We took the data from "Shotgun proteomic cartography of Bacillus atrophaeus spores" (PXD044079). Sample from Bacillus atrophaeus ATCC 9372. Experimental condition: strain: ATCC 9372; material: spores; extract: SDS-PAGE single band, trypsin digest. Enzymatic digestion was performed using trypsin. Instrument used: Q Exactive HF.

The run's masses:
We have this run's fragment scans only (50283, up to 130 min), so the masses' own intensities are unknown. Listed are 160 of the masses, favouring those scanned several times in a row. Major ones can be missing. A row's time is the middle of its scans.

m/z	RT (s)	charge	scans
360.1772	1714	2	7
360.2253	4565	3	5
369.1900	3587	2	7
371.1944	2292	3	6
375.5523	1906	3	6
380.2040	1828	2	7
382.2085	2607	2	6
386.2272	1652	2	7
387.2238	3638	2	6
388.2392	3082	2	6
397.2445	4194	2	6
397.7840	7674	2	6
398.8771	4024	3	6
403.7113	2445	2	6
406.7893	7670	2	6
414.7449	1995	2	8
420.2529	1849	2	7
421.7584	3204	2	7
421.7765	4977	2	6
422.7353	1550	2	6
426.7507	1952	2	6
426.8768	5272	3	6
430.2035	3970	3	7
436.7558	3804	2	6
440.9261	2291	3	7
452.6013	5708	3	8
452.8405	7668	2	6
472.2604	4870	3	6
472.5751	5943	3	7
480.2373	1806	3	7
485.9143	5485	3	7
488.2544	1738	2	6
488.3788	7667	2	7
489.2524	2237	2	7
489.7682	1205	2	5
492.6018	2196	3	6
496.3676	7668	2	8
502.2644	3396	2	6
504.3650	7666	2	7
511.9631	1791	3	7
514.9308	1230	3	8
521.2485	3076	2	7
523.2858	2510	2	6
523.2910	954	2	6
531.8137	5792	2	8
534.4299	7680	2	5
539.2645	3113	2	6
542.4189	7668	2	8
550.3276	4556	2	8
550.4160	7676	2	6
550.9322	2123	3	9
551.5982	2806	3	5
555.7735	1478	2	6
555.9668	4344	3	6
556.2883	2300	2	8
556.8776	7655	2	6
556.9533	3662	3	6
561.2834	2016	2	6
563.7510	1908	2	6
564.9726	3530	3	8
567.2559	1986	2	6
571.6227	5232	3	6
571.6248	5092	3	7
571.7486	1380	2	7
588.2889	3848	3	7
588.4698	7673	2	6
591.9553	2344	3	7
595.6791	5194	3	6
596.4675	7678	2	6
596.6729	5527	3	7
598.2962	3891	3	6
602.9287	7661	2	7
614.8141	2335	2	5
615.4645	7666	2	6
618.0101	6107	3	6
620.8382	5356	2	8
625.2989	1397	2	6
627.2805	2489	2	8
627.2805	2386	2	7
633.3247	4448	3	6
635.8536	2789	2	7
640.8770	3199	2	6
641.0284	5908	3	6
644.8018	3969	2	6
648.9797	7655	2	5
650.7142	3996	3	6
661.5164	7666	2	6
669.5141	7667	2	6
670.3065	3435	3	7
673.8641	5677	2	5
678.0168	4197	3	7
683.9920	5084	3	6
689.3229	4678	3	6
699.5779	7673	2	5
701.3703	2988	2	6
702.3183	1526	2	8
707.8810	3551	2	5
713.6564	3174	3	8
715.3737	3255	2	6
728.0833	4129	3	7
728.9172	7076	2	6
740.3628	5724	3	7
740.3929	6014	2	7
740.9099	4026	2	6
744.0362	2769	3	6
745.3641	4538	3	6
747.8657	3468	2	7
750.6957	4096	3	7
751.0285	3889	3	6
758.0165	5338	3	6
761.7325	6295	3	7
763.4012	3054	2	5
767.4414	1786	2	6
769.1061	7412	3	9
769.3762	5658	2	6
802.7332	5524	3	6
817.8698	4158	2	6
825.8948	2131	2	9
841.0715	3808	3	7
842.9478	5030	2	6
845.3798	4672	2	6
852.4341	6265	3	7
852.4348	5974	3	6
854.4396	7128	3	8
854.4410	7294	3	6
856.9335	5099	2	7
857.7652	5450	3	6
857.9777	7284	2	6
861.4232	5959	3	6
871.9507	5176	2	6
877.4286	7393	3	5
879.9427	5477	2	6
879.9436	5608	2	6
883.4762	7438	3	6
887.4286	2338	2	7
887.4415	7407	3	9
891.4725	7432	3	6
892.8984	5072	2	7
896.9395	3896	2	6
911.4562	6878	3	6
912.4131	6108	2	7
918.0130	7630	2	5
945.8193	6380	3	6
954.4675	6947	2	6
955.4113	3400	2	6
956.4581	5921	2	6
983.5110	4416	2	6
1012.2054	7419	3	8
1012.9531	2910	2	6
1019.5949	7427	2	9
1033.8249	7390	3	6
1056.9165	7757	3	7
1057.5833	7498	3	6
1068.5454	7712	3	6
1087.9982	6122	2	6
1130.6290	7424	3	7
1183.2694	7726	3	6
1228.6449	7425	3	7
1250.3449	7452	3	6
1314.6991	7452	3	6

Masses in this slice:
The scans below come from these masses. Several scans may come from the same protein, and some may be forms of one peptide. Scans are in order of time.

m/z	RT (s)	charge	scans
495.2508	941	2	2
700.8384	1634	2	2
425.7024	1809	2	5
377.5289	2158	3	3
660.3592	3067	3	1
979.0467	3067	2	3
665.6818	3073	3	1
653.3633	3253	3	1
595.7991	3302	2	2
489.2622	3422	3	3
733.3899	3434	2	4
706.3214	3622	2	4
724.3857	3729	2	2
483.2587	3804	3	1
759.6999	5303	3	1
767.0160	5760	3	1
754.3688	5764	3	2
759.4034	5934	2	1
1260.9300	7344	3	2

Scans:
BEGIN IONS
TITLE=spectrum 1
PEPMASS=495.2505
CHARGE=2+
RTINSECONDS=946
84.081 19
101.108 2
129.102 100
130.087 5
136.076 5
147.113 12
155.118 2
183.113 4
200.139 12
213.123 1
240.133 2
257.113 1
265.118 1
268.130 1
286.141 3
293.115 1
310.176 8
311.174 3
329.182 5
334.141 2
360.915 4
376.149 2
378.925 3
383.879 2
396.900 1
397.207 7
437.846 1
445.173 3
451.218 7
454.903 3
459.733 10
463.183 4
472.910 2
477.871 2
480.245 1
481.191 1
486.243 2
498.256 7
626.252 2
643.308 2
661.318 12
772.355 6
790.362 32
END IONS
Candidate: AKEYTSYK
Estimated probability: 0.99
Labelled peaks:
y1-18	129.10
y6	790.36
immonium K-17	84.08
b2	200.14
y5	661.32
y1	147.11
y7^2	459.73
y2	310.18
y4	498.26
y3	397.21
y7-17^2	451.22
y6-18	772.36
immonium Y	136.08
y1-17	130.09
b3	329.18
b2-17	183.11
b3-18	311.17
parent-18^2	486.24
y5-18	643.31
immonium K	101.11
y4-18	480.25
int(EYTS)	481.19
int(YT)	265.12
int(EY)	293.12

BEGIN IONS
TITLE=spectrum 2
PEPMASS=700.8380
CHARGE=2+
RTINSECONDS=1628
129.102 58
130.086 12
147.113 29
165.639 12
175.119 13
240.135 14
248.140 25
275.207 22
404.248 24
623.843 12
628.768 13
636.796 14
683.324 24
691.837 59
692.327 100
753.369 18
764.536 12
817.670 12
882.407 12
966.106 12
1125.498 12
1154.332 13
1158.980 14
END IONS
Candidate: QFDKESFDEKK
Estimated probability: 0.99
Labelled peaks:
parent-17^2	692.33
parent-18^2	691.84
y1-18	129.10
y1	147.11
a2	248.14
y3	404.25
y2	275.21
y6	753.37
b7	882.41
y1-17	130.09

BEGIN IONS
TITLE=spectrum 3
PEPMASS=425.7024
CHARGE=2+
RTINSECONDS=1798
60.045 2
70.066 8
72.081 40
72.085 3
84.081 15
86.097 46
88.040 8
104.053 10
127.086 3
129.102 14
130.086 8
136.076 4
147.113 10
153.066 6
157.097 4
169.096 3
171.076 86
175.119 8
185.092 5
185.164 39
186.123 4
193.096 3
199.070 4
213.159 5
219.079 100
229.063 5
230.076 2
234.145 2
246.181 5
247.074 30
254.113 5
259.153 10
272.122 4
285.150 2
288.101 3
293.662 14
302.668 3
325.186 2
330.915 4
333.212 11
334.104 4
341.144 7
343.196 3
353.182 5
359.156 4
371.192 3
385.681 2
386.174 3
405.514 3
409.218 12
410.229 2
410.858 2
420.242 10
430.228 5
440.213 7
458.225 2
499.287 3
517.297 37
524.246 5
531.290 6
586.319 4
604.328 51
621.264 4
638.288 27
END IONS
Candidate: DMSPSSVK
Estimated probability: 0.99
Labelled peaks:
a2	219.08
y6	604.33
immonium V	72.08
y5	517.30
b2	247.07
immonium K-17	84.08
y1-18	129.10
y6-18^2	293.66
y3	333.21
immonium M	104.05
y5^2	259.15
y1	147.11
y4	420.24
immonium P	70.07
a1	88.04
y1-17	130.09
int(SPS-18)	254.11
y2	246.18
int(SP)	185.09
b2-18	229.06
int(SPSS)	359.16
int(SP-28)	157.10
b3	334.10
y6-18	586.32
int(SPS)	272.12
int(PSSV)	371.19
y6^2	302.67
y5-18	499.29
immonium S	60.05

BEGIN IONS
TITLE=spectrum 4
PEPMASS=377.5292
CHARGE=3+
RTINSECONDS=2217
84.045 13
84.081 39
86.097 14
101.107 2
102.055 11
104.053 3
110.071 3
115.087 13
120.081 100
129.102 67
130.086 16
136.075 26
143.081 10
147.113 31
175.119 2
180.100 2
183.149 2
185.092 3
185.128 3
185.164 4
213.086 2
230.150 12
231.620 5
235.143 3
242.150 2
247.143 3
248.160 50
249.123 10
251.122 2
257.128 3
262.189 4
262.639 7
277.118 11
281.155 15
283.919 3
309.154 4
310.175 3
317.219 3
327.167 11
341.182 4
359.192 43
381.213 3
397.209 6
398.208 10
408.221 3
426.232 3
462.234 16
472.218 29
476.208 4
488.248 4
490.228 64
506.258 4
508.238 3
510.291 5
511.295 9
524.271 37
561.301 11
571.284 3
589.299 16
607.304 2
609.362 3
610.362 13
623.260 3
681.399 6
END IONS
Candidate: ESKYVFETK
Estimated probability: 0.99
Labelled peaks:
immonium F	120.08
y1-18	129.10
b4-18	490.23
y2	248.16
y3-18	359.19
immonium K-17	84.08
y4	524.27
y1	147.11
immonium Y	136.08
b5-18	589.30
y1-17	130.09
immonium E-18	84.05
y2-18	230.15
int(FE)	277.12
b3-18	327.17
a1	102.06
int(FE-28)	249.12
y4^2	262.64
y4-18	506.26
b4	508.24
int(VF)	247.14
immonium K	101.11
b5	607.30
y3-18^2	180.10

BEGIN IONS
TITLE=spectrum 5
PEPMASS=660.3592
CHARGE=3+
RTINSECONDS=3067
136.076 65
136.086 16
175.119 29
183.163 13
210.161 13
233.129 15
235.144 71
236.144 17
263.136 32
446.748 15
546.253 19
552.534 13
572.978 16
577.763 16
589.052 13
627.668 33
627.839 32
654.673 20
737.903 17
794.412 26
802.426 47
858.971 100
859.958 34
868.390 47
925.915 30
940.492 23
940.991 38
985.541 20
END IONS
Candidate: VYLENPKKDQNQVILR and a sodium ion in place of a proton (+21.982 Da), position not fixed by the fragments
Estimated probability: 0.40
Labelled peaks:
y14^2	858.97
a2	235.14
immonium Y	136.08
y13^2	802.43
y15^2 13C	940.99
b2	263.14
y1	175.12
y15^2	940.49
y8	985.54
parent-17^3	654.67
y14^3	572.98

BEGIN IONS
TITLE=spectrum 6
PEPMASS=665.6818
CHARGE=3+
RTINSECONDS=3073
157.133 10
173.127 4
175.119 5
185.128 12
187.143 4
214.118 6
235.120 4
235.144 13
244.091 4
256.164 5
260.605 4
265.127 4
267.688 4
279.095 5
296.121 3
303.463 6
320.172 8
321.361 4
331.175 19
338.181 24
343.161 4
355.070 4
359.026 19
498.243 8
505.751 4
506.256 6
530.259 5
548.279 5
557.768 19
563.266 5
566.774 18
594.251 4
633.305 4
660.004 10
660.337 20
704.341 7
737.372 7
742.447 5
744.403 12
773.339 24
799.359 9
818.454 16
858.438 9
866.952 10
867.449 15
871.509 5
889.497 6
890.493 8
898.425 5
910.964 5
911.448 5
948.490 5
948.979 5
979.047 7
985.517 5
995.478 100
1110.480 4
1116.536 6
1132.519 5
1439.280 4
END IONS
Candidate: VYLENPKKDQNQVILR, carrying a calcium ion in place of two protons (+37.947 Da) at an undetermined site
Estimated probability: 0.40
Labelled peaks:
parent-17^3 13C	660.34
y14^2 13C	867.45
a2	235.14
parent-17^3	660.00
y14^2	866.95
y14-17^2	858.44
y1	175.12
y15^2	948.49
y6	742.45
b15^2	910.96
b9^2	563.27
b8^2	505.75

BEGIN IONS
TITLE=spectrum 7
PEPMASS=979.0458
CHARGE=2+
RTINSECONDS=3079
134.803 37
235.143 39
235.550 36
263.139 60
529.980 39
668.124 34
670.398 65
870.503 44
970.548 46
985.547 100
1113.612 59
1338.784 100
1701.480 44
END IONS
Candidate: VYLENPKKDQNQVILR
Estimated probability: 0.90
Labelled peaks:
y8	985.55
y11	1338.78
b2	263.14
parent-17^2	970.55
y7	870.50
a2	235.14

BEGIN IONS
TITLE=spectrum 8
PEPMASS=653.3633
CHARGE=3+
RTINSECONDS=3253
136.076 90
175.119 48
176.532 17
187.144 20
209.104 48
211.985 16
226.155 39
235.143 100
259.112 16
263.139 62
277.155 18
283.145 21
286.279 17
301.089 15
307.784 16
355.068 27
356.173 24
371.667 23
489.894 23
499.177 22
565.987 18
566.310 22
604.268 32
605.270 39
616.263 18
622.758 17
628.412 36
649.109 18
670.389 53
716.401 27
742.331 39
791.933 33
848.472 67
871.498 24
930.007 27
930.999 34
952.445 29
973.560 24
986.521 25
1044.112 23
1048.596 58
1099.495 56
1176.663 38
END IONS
Compared with scan 7, the neutral mass is about 0.99 Da heavier. The peaks in common include scan 7's b2. Shifted by that mass: that scan's y7 to 871.50, y8 to 986.52.
Candidate: VYLENPKKDQN(deam)QVILR
Estimated probability: 0.90
Runners-up: VYLENPKKDQ(deam)NQVILR (confidence 0.05)
Same sequence; the site is what is uncertain.
Labelled peaks, taking the likeliest candidate:
a2	235.14
immonium Y	136.08
y14^2	848.47
b2	263.14
y11^2	670.39
y1	175.12
y5	628.41
y13^2	791.93
y15^2	930.01
y8	986.52
y7	871.50
y14^3	565.99

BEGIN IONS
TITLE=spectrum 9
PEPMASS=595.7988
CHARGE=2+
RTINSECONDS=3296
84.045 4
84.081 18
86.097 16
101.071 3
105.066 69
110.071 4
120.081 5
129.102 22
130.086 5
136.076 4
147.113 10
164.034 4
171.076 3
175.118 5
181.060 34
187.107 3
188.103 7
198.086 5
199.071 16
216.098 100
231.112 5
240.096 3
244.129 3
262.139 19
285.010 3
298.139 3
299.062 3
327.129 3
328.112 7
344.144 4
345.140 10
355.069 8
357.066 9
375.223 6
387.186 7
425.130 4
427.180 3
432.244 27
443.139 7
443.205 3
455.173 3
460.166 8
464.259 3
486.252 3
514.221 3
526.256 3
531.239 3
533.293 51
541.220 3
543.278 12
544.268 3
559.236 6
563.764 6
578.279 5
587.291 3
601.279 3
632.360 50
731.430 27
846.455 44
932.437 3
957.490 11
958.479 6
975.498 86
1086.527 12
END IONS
Candidate: SQEDVVTGLDK
Estimated probability: 0.99
Labelled peaks:
b2	216.10
y9	975.50
y5	533.29
y6	632.36
y8	846.46
y4	432.24
y7	731.43
y1-18	129.10
y2	262.14
immonium K-17	84.08
immonium L/I	86.10
b2-17	199.07
y10-18^2	543.28
y10-17	1086.53
y9-18	957.49
y1	147.11
b3	345.14
b4	460.17
b4-17	443.14
int(TGLD)	387.19
b3-17	328.11
a2	188.10
b5	559.24
y9-17	958.48
y3	375.22
b2-18	198.09
y1-17	130.09
int(EDV)	344.14
immonium E-18	84.05
immonium Q	101.07
a5	531.24
y2-18	244.13
b5-18	541.22
b3-18	327.13

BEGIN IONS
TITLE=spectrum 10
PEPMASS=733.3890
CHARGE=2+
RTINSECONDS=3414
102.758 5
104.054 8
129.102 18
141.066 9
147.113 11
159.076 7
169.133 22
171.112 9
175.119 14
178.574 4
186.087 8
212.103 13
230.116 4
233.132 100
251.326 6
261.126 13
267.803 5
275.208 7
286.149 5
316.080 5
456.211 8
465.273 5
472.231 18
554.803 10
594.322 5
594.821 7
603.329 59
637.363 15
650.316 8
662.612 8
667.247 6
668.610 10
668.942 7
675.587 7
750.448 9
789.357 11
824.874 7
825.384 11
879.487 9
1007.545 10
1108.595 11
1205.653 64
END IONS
Candidate: M(ox)LPTQEITFNKK
Estimated probability: 0.99
Labelled peaks:
a2	233.13
y10	1205.65
y10^2	603.33
y1-18	129.10
y5	637.36
b2	261.13
y1	147.11
y9	1108.60
y9^2	554.80
y8	1007.55
y7	879.49
y6	750.45
immonium M	104.05
int(PTQE)	456.21
y10-17^2	594.82
y2	275.21
y10-18^2	594.32

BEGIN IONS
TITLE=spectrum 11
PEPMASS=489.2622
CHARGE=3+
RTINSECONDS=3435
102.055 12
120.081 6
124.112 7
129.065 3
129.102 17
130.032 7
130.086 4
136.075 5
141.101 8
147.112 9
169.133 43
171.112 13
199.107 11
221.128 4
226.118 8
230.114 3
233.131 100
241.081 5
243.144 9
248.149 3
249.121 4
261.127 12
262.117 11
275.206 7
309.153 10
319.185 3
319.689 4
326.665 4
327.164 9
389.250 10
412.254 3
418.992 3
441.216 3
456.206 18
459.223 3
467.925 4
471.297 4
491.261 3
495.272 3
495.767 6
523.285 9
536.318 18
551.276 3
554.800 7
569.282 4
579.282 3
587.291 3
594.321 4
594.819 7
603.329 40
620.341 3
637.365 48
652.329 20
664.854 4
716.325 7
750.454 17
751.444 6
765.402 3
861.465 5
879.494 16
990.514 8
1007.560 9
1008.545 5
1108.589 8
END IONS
The same neutral mass as scan 10, in a different charge state and at about the same time. The peaks in common include scan 10's y2, y5, y6, y7, y8, y9, y9^2 and y10^2.
Candidate: M(ox)LPTQEITFNKK
Estimated probability: 0.99
Labelled peaks:
a2	233.13
y5	637.37
y10^2	603.33
b6-64	652.33
int(PTQE)	456.21
y4	536.32
y1-18	129.10
y6	750.45
y7	879.49
int(PT-28)	171.11
b2	261.13
immonium E	102.06
int(PT)	199.11
int(FN)	262.12
y3	389.25
int(PTQ-18)	309.15
y8	1007.56
int(PTQ)	327.16
b5-64	523.29
y1	147.11
int(NK)	243.14
y8-17	990.51
y9	1108.59
y9^2	554.80
b6	716.33
y10-17^2	594.82
y2	275.21
y8-17^2	495.77
immonium F	120.08
b5-18	569.28
y1-17	130.09
parent-64^3	467.93
y10-18^2	594.32
int(TF)	249.12
int(TF-28)	221.13
y5^2	319.19
int(TQ)	230.11
y8-18^2	495.27
int(TFNK)	491.26
b4	459.22
y5-17	620.34
b5	587.29
b4-18	441.22

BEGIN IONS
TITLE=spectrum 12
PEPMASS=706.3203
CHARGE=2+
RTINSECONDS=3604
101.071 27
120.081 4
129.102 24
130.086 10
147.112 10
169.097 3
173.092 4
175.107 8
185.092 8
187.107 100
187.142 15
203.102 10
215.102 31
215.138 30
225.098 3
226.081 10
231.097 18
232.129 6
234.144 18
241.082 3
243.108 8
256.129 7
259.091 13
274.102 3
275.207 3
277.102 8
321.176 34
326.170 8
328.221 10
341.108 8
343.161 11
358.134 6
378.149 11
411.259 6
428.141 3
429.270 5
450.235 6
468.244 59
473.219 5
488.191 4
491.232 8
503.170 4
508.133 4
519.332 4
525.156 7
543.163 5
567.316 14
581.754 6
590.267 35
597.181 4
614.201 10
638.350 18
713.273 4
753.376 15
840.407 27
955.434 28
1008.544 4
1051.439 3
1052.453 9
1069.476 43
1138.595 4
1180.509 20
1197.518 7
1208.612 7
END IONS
Candidate: DVQNDSDAVFSSK
Estimated probability: 0.99
Labelled peaks:
a2	187.11
y4	468.24
y10	1069.48
y11-18^2	590.27
y3	321.18
b2	215.10
y9	955.43
y8	840.41
immonium Q	101.07
y1-18	129.10
y11-17	1180.51
y6	638.35
y2	234.14
y7	753.38
y5	567.32
b3	343.16
y1-17	130.09
y1	147.11
y10-17	1052.45
int(QN)	243.11
int(QND)	358.13
y4-18	450.24
immonium F	120.08
int(SDA)	274.10

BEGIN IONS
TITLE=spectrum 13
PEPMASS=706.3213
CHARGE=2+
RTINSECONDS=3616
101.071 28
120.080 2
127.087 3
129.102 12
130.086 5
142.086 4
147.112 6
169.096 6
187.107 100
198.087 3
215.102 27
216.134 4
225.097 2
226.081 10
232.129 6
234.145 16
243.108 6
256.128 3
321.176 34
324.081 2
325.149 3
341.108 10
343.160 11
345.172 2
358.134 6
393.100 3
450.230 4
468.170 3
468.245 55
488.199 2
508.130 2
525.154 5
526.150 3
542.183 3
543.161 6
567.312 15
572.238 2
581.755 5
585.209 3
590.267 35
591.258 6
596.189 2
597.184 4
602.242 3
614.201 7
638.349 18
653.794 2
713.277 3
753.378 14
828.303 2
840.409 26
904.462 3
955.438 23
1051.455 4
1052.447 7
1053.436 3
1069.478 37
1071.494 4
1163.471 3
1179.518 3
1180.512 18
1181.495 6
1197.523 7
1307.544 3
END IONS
The same precursor as scan 12 and at about the same time. Shared peaks include scan 12's y3, y4, y5, y6, y7, y8, y9 and y10.
Candidate: DVQNDSDAVFSSK
Estimated probability: 0.99
Labelled peaks:
a2	187.11
y4	468.25
y10	1069.48
y11-18^2	590.27
y3	321.18
immonium Q	101.07
b2	215.10
y8	840.41
y9	955.44
y6	638.35
y11-17	1180.51
y2	234.15
y5	567.31
y7	753.38
y1-18	129.10
b3	343.16
y10-17	1052.45
int(QND)	358.13
int(QN)	243.11
y1	147.11
y1-17	130.09
y2-18	216.13
y4-18	450.23
b3-18	325.15
y11-18	1179.52
b8-17	828.30
immonium F	120.08

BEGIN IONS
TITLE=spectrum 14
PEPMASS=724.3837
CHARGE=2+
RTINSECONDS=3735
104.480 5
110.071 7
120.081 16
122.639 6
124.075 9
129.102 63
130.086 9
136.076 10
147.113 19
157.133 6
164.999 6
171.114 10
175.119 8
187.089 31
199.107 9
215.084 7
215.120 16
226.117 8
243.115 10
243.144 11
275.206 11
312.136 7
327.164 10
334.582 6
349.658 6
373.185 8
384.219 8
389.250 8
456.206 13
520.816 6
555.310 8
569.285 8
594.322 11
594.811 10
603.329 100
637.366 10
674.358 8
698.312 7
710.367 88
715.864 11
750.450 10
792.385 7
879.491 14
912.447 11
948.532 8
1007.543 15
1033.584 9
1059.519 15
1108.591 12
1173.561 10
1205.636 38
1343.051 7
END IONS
Candidate: no peptide assigned

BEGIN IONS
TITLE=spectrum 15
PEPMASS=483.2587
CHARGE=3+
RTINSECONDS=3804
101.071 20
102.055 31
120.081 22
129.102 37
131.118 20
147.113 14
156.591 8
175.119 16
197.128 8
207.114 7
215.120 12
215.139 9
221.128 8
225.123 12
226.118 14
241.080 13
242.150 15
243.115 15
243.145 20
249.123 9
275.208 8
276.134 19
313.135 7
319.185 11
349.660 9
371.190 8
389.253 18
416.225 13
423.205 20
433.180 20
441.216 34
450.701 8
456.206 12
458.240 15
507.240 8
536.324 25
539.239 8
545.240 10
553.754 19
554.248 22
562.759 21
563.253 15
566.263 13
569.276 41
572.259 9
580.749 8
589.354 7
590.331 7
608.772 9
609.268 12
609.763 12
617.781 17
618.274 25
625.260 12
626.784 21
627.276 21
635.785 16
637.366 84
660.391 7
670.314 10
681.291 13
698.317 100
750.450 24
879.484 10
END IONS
Compared with scan 10, this peptide measures about 18.01 Da lighter. Recurring here: that scan's y1, y2, y5, y6 and y7.
Candidate: M(ox)LPT(-h2o)QEITFNKK
Estimated probability: 0.65
Runners-up: M(ox)LPTQE(-h2o)ITFNKK (confidence 0.05)
Same sequence; the site is what is uncertain.
Labelled peaks, taking the likeliest candidate:
b6	698.32
y5	637.37
b5	569.28
y1-18	129.10
b4	441.22
immonium E	102.06
y4	536.32
y6	750.45
immonium F	120.08
b4-18	423.21
immonium Q	101.07
y3	389.25
b2-18	243.12
y1	147.11
b6-17	681.29
y5^2	319.19
y7	879.48
b2-64	197.13
int(QEI)	371.19
y2	275.21

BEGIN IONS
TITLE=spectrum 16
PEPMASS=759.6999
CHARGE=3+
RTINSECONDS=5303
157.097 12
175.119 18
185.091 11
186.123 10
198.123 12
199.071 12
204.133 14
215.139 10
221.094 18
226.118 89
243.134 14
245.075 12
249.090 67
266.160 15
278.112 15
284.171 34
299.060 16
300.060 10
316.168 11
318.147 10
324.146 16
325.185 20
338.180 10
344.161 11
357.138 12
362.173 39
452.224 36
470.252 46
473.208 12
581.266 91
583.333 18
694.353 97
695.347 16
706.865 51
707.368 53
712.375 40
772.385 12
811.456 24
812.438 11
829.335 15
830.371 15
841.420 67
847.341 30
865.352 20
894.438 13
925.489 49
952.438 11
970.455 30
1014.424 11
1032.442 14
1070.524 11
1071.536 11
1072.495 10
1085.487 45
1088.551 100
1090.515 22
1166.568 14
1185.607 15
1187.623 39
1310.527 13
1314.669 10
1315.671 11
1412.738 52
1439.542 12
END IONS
Candidate: M(ox)TIETGSEPQVYNVEIWHK
Estimated probability: 0.99
Labelled peaks:
y8	1088.55
int(PQ)	226.12
b2	249.09
y11^2 13C	707.37
y11	1412.74
y11^2	706.87
y7	925.49
y3	470.25
y5	712.38
b3	362.17
y9	1187.62
y2	284.17
b8-18	847.34
y6	811.46
b8	865.35
int(PQV)	325.19
y4	583.33
a2	221.09
int(WH)	324.15
y5-17	695.35
y2-18	266.16
int(YN)	278.11
int(IE)	243.13
int(PQ-28)	198.12
b4-18	473.21
b2-64	185.09
y8-17	1071.54
y8-18	1070.52
b3-18	344.16
y10	1315.67
int(TI)	215.14
Probably co-isolated: IKENTEDDSYDEFLENYR [z=3] - y1 175.12, y2 338.18, y3 452.22, y4 581.27, y5 694.35, y6 841.42, y7 970.46, b9 1032.44, y8 1085.49, b11 1310.53

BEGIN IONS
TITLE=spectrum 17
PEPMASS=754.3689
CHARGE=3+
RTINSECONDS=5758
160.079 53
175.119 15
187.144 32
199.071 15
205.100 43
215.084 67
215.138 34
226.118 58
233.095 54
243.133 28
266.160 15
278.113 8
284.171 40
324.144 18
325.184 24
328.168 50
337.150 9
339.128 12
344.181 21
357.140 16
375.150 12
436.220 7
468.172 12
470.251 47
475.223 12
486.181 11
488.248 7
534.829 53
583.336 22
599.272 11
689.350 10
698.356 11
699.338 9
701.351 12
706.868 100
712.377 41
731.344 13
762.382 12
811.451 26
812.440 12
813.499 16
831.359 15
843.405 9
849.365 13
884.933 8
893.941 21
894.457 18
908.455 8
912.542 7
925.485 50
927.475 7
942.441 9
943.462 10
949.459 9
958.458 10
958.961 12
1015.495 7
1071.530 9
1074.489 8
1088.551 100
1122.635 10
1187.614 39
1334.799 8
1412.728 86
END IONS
Compared with scan 16, this peptide measures about 15.99 Da lighter. The peaks in common include that scan's y4, y5, y6, y7, y8, y9, y11 and y11^2. Shifted by that mass: scan 16's b2 to 233.10, b8 to 849.37.
Candidate: MTIETGSEPQVYNVEIWHK
Estimated probability: 0.99
Labelled peaks:
y11^2	706.87
y8	1088.55
y11	1412.73
b2-18	215.08
int(PQ)	226.12
b2	233.10
b3-18	328.17
y7	925.49
y3	470.25
a2	205.10
y5	712.38
y2	284.17
y9	1187.61
int(TI)	215.14
int(TI-28)	187.14
int(IE)	243.13
y6	811.45
int(PQV)	325.18
y4	583.34
y15^2	893.94
int(TIE)	344.18
int(WH)	324.14
y2-18	266.16
b8-18	831.36
b8	849.37
y16^2 13C	958.96
y12-18^2	762.38
int(ETGS)	375.15
b4	475.22
y11-17^2	698.36
y16^2	958.46
y8-17	1071.53
y16-18^2	949.46
y14^2	843.41
y7-17	908.46
int(YN)	278.11
y15-18^2	884.93
int(PQVY)	488.25

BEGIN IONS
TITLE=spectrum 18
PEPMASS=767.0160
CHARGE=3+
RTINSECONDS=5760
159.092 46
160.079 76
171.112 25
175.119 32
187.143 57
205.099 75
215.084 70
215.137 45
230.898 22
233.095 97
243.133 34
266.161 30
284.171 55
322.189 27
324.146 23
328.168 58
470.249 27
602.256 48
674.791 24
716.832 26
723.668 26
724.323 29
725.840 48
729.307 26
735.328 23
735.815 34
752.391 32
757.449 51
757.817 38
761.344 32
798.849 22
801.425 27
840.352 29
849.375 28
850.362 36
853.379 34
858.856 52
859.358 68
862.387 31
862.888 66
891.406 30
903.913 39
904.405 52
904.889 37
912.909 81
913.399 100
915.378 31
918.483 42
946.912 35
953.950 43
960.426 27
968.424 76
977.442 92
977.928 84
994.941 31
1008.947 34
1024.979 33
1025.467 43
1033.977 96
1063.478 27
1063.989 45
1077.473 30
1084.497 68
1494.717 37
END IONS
Candidate: MTIETGSEPQVYNVEIWHK + a calcium ion in place of two protons (+37.947 Da) (site open)
Estimated probability: 0.40
Labelled peaks:
b2	233.10
y17^2	1033.98
y16^2	977.44
y15^2	912.91
y16-18^2	968.42
a2	205.10
b2-18	215.08
y18^2	1084.50
b3-18	328.17
int(TI-28)	187.14
y2	284.17
y15-17^2	904.41
y11^2	725.84
immonium W	159.09
int(TI)	215.14
y17-17^2	1025.47
y15-18^2	903.91
y14-18^2	853.38
int(IE)	243.13
y17-18^2	1024.98
parent-17^3	761.34
y14^2	862.39
y2-18	266.16
y3	470.25
y11-18^2	716.83
int(WH)	324.15

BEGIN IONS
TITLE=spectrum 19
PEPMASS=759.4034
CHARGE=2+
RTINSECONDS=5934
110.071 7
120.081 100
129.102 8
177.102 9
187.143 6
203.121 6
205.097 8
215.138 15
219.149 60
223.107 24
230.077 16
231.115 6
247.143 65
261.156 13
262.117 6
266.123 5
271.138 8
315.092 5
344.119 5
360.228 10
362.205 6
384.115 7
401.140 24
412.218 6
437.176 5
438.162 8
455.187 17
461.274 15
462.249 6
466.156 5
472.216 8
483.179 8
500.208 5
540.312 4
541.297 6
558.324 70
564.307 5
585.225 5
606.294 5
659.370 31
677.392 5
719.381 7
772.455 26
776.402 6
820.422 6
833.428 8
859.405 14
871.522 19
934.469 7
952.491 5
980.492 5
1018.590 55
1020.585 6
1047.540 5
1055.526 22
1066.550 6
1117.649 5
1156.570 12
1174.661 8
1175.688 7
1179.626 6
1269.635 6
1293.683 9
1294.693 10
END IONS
Candidate: NDNGVFVLTPSLNK
Estimated probability: 0.99
Labelled peaks:
immonium F	120.08
y5	558.32
int(VF)	247.14
int(VF-28)	219.15
y9	1018.59
y6	659.37
y7	772.46
b4	401.14
y8	871.52
b2	230.08
int(LT)	215.14
y4	461.27
y2	261.16
int(FVL)	360.23
y1-18	129.10
int(NGV)	271.14
a5	472.22
b5-17	483.18
b4-17	384.12
int(LT-28)	187.14
y5-17	541.30
int(PSLN)	412.22
b3	344.12
b5	500.21
y10	1117.65
y5-18	540.31

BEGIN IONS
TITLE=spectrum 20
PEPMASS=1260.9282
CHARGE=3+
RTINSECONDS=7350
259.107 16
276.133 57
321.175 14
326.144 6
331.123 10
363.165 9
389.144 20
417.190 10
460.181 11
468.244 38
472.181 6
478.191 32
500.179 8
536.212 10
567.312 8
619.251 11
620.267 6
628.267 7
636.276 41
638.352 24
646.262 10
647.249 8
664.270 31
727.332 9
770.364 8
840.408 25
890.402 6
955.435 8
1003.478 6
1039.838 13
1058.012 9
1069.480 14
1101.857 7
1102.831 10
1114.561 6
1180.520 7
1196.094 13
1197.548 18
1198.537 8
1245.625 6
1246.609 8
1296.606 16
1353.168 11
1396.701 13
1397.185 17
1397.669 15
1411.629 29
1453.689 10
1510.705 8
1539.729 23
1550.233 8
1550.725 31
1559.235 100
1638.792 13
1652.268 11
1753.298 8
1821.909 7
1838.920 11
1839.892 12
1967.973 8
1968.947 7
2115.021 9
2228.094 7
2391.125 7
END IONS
Compared with scan 13, the neutral mass is about 2369.13 Da heavier. Shared peaks include that scan's y3, y4, y5, y6, y8, y9 and y10.
Candidate: FQSDWPNNSSQVYLFESLVKDVQNDSDAVFSSK
Estimated probability: 0.99
Labelled peaks:
y28^2	1559.24
b2	276.13
a5	636.28
y4	468.24
b4	478.19
b5	664.27
y28-17^2	1550.73
y13	1411.63
y8	840.41
y6	638.35
y14	1539.73
int(SDW)	389.14
y11	1197.55
y12	1296.61
b2-17	259.11
y10	1069.48
y3	321.18
y25^2	1396.70
y21^2	1196.09
y15	1638.79
y29^2	1652.27
y24^2	1353.17
b4-18	460.18
y17	1838.92
b5-18	646.26
int(QSD)	331.12
y26^2	1453.69
b3	363.17
y19	2115.02
y19^2	1058.01
y31^2	1753.30
y9	955.44
y28-18^2	1550.23
y27^2	1510.71
y14^2	770.36
b5-17	647.25
y18	1967.97
y5	567.31
int(PNNSSQ)	628.27
y11-17	1180.52
y20	2228.09
y17-17	1821.91
y22^2	1245.63
y20^2	1114.56
int(PNN)	326.14

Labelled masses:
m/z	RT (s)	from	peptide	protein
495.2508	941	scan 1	AKEYTSYK	Lipoprotein (A0ABM5M4P2)
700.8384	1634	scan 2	QFDKESFDEKK	Lipoprotein (A0ABM5M4P2)
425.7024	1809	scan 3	DMSPSSVK	Lipoprotein (A0ABM5M4P2)
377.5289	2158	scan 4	ESKYVFETK	Lipoprotein (A0ABM5M4P2)
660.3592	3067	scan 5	VYLENPKKDQNQVILR plus a sodium ion in place of a proton (+21.982 Da), site not determined (only a guess)	Lipoprotein (A0ABM5M4P2), if the peptide is right
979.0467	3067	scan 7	VYLENPKKDQNQVILR	Lipoprotein (A0ABM5M4P2)
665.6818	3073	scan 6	VYLENPKKDQNQVILR and a calcium ion in place of two protons (+37.947 Da), position not fixed by the fragments (only a guess)	Lipoprotein (A0ABM5M4P2), if the peptide is right
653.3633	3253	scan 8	VYLENPKKDQN(deam)QVILR (site uncertain)	Lipoprotein (A0ABM5M4P2)
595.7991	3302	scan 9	SQEDVVTGLDK	Lipoprotein (A0ABM5M4P2)
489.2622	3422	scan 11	M(ox)LPTQEITFNKK	Lipoprotein (A0ABM5M4P2)
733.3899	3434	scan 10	M(ox)LPTQEITFNKK	Lipoprotein (A0ABM5M4P2)
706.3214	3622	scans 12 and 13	DVQNDSDAVFSSK	Lipoprotein (A0ABM5M4P2)
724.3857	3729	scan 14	no label	-
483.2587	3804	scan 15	M(ox)LPT(-h2o)QEITFNKK (uncertain)	Lipoprotein (A0ABM5M4P2), if the peptide is right
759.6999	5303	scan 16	M(ox)TIETGSEPQVYNVEIWHK	Lipoprotein (A0ABM5M4P2)
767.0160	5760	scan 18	MTIETGSEPQVYNVEIWHK and a calcium ion in place of two protons (+37.947 Da), position not fixed by the fragments (only a guess)	Lipoprotein (A0ABM5M4P2), if the peptide is right
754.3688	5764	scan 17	MTIETGSEPQVYNVEIWHK	Lipoprotein (A0ABM5M4P2)
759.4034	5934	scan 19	NDNGVFVLTPSLNK	Lipoprotein (A0ABM5M4P2)
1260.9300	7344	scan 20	FQSDWPNNSSQVYLFESLVKDVQNDSDAVFSSK	Lipoprotein (A0ABM5M4P2)

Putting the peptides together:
- Scans 1, 2, 3, 4, 7, 8, 9, 10, 11, 12, 13, 16, 17, 19 and 20: 11 peptides of Lipoprotein (BATR1942_21055, A0ABM5M4P2). These scans cover residues 25-35, 37-44, 49-67, 74-103, 107-148, 156-175 and 197-207 of its 335 residues. Scans 5, 6, 15 and 18 may belong here too.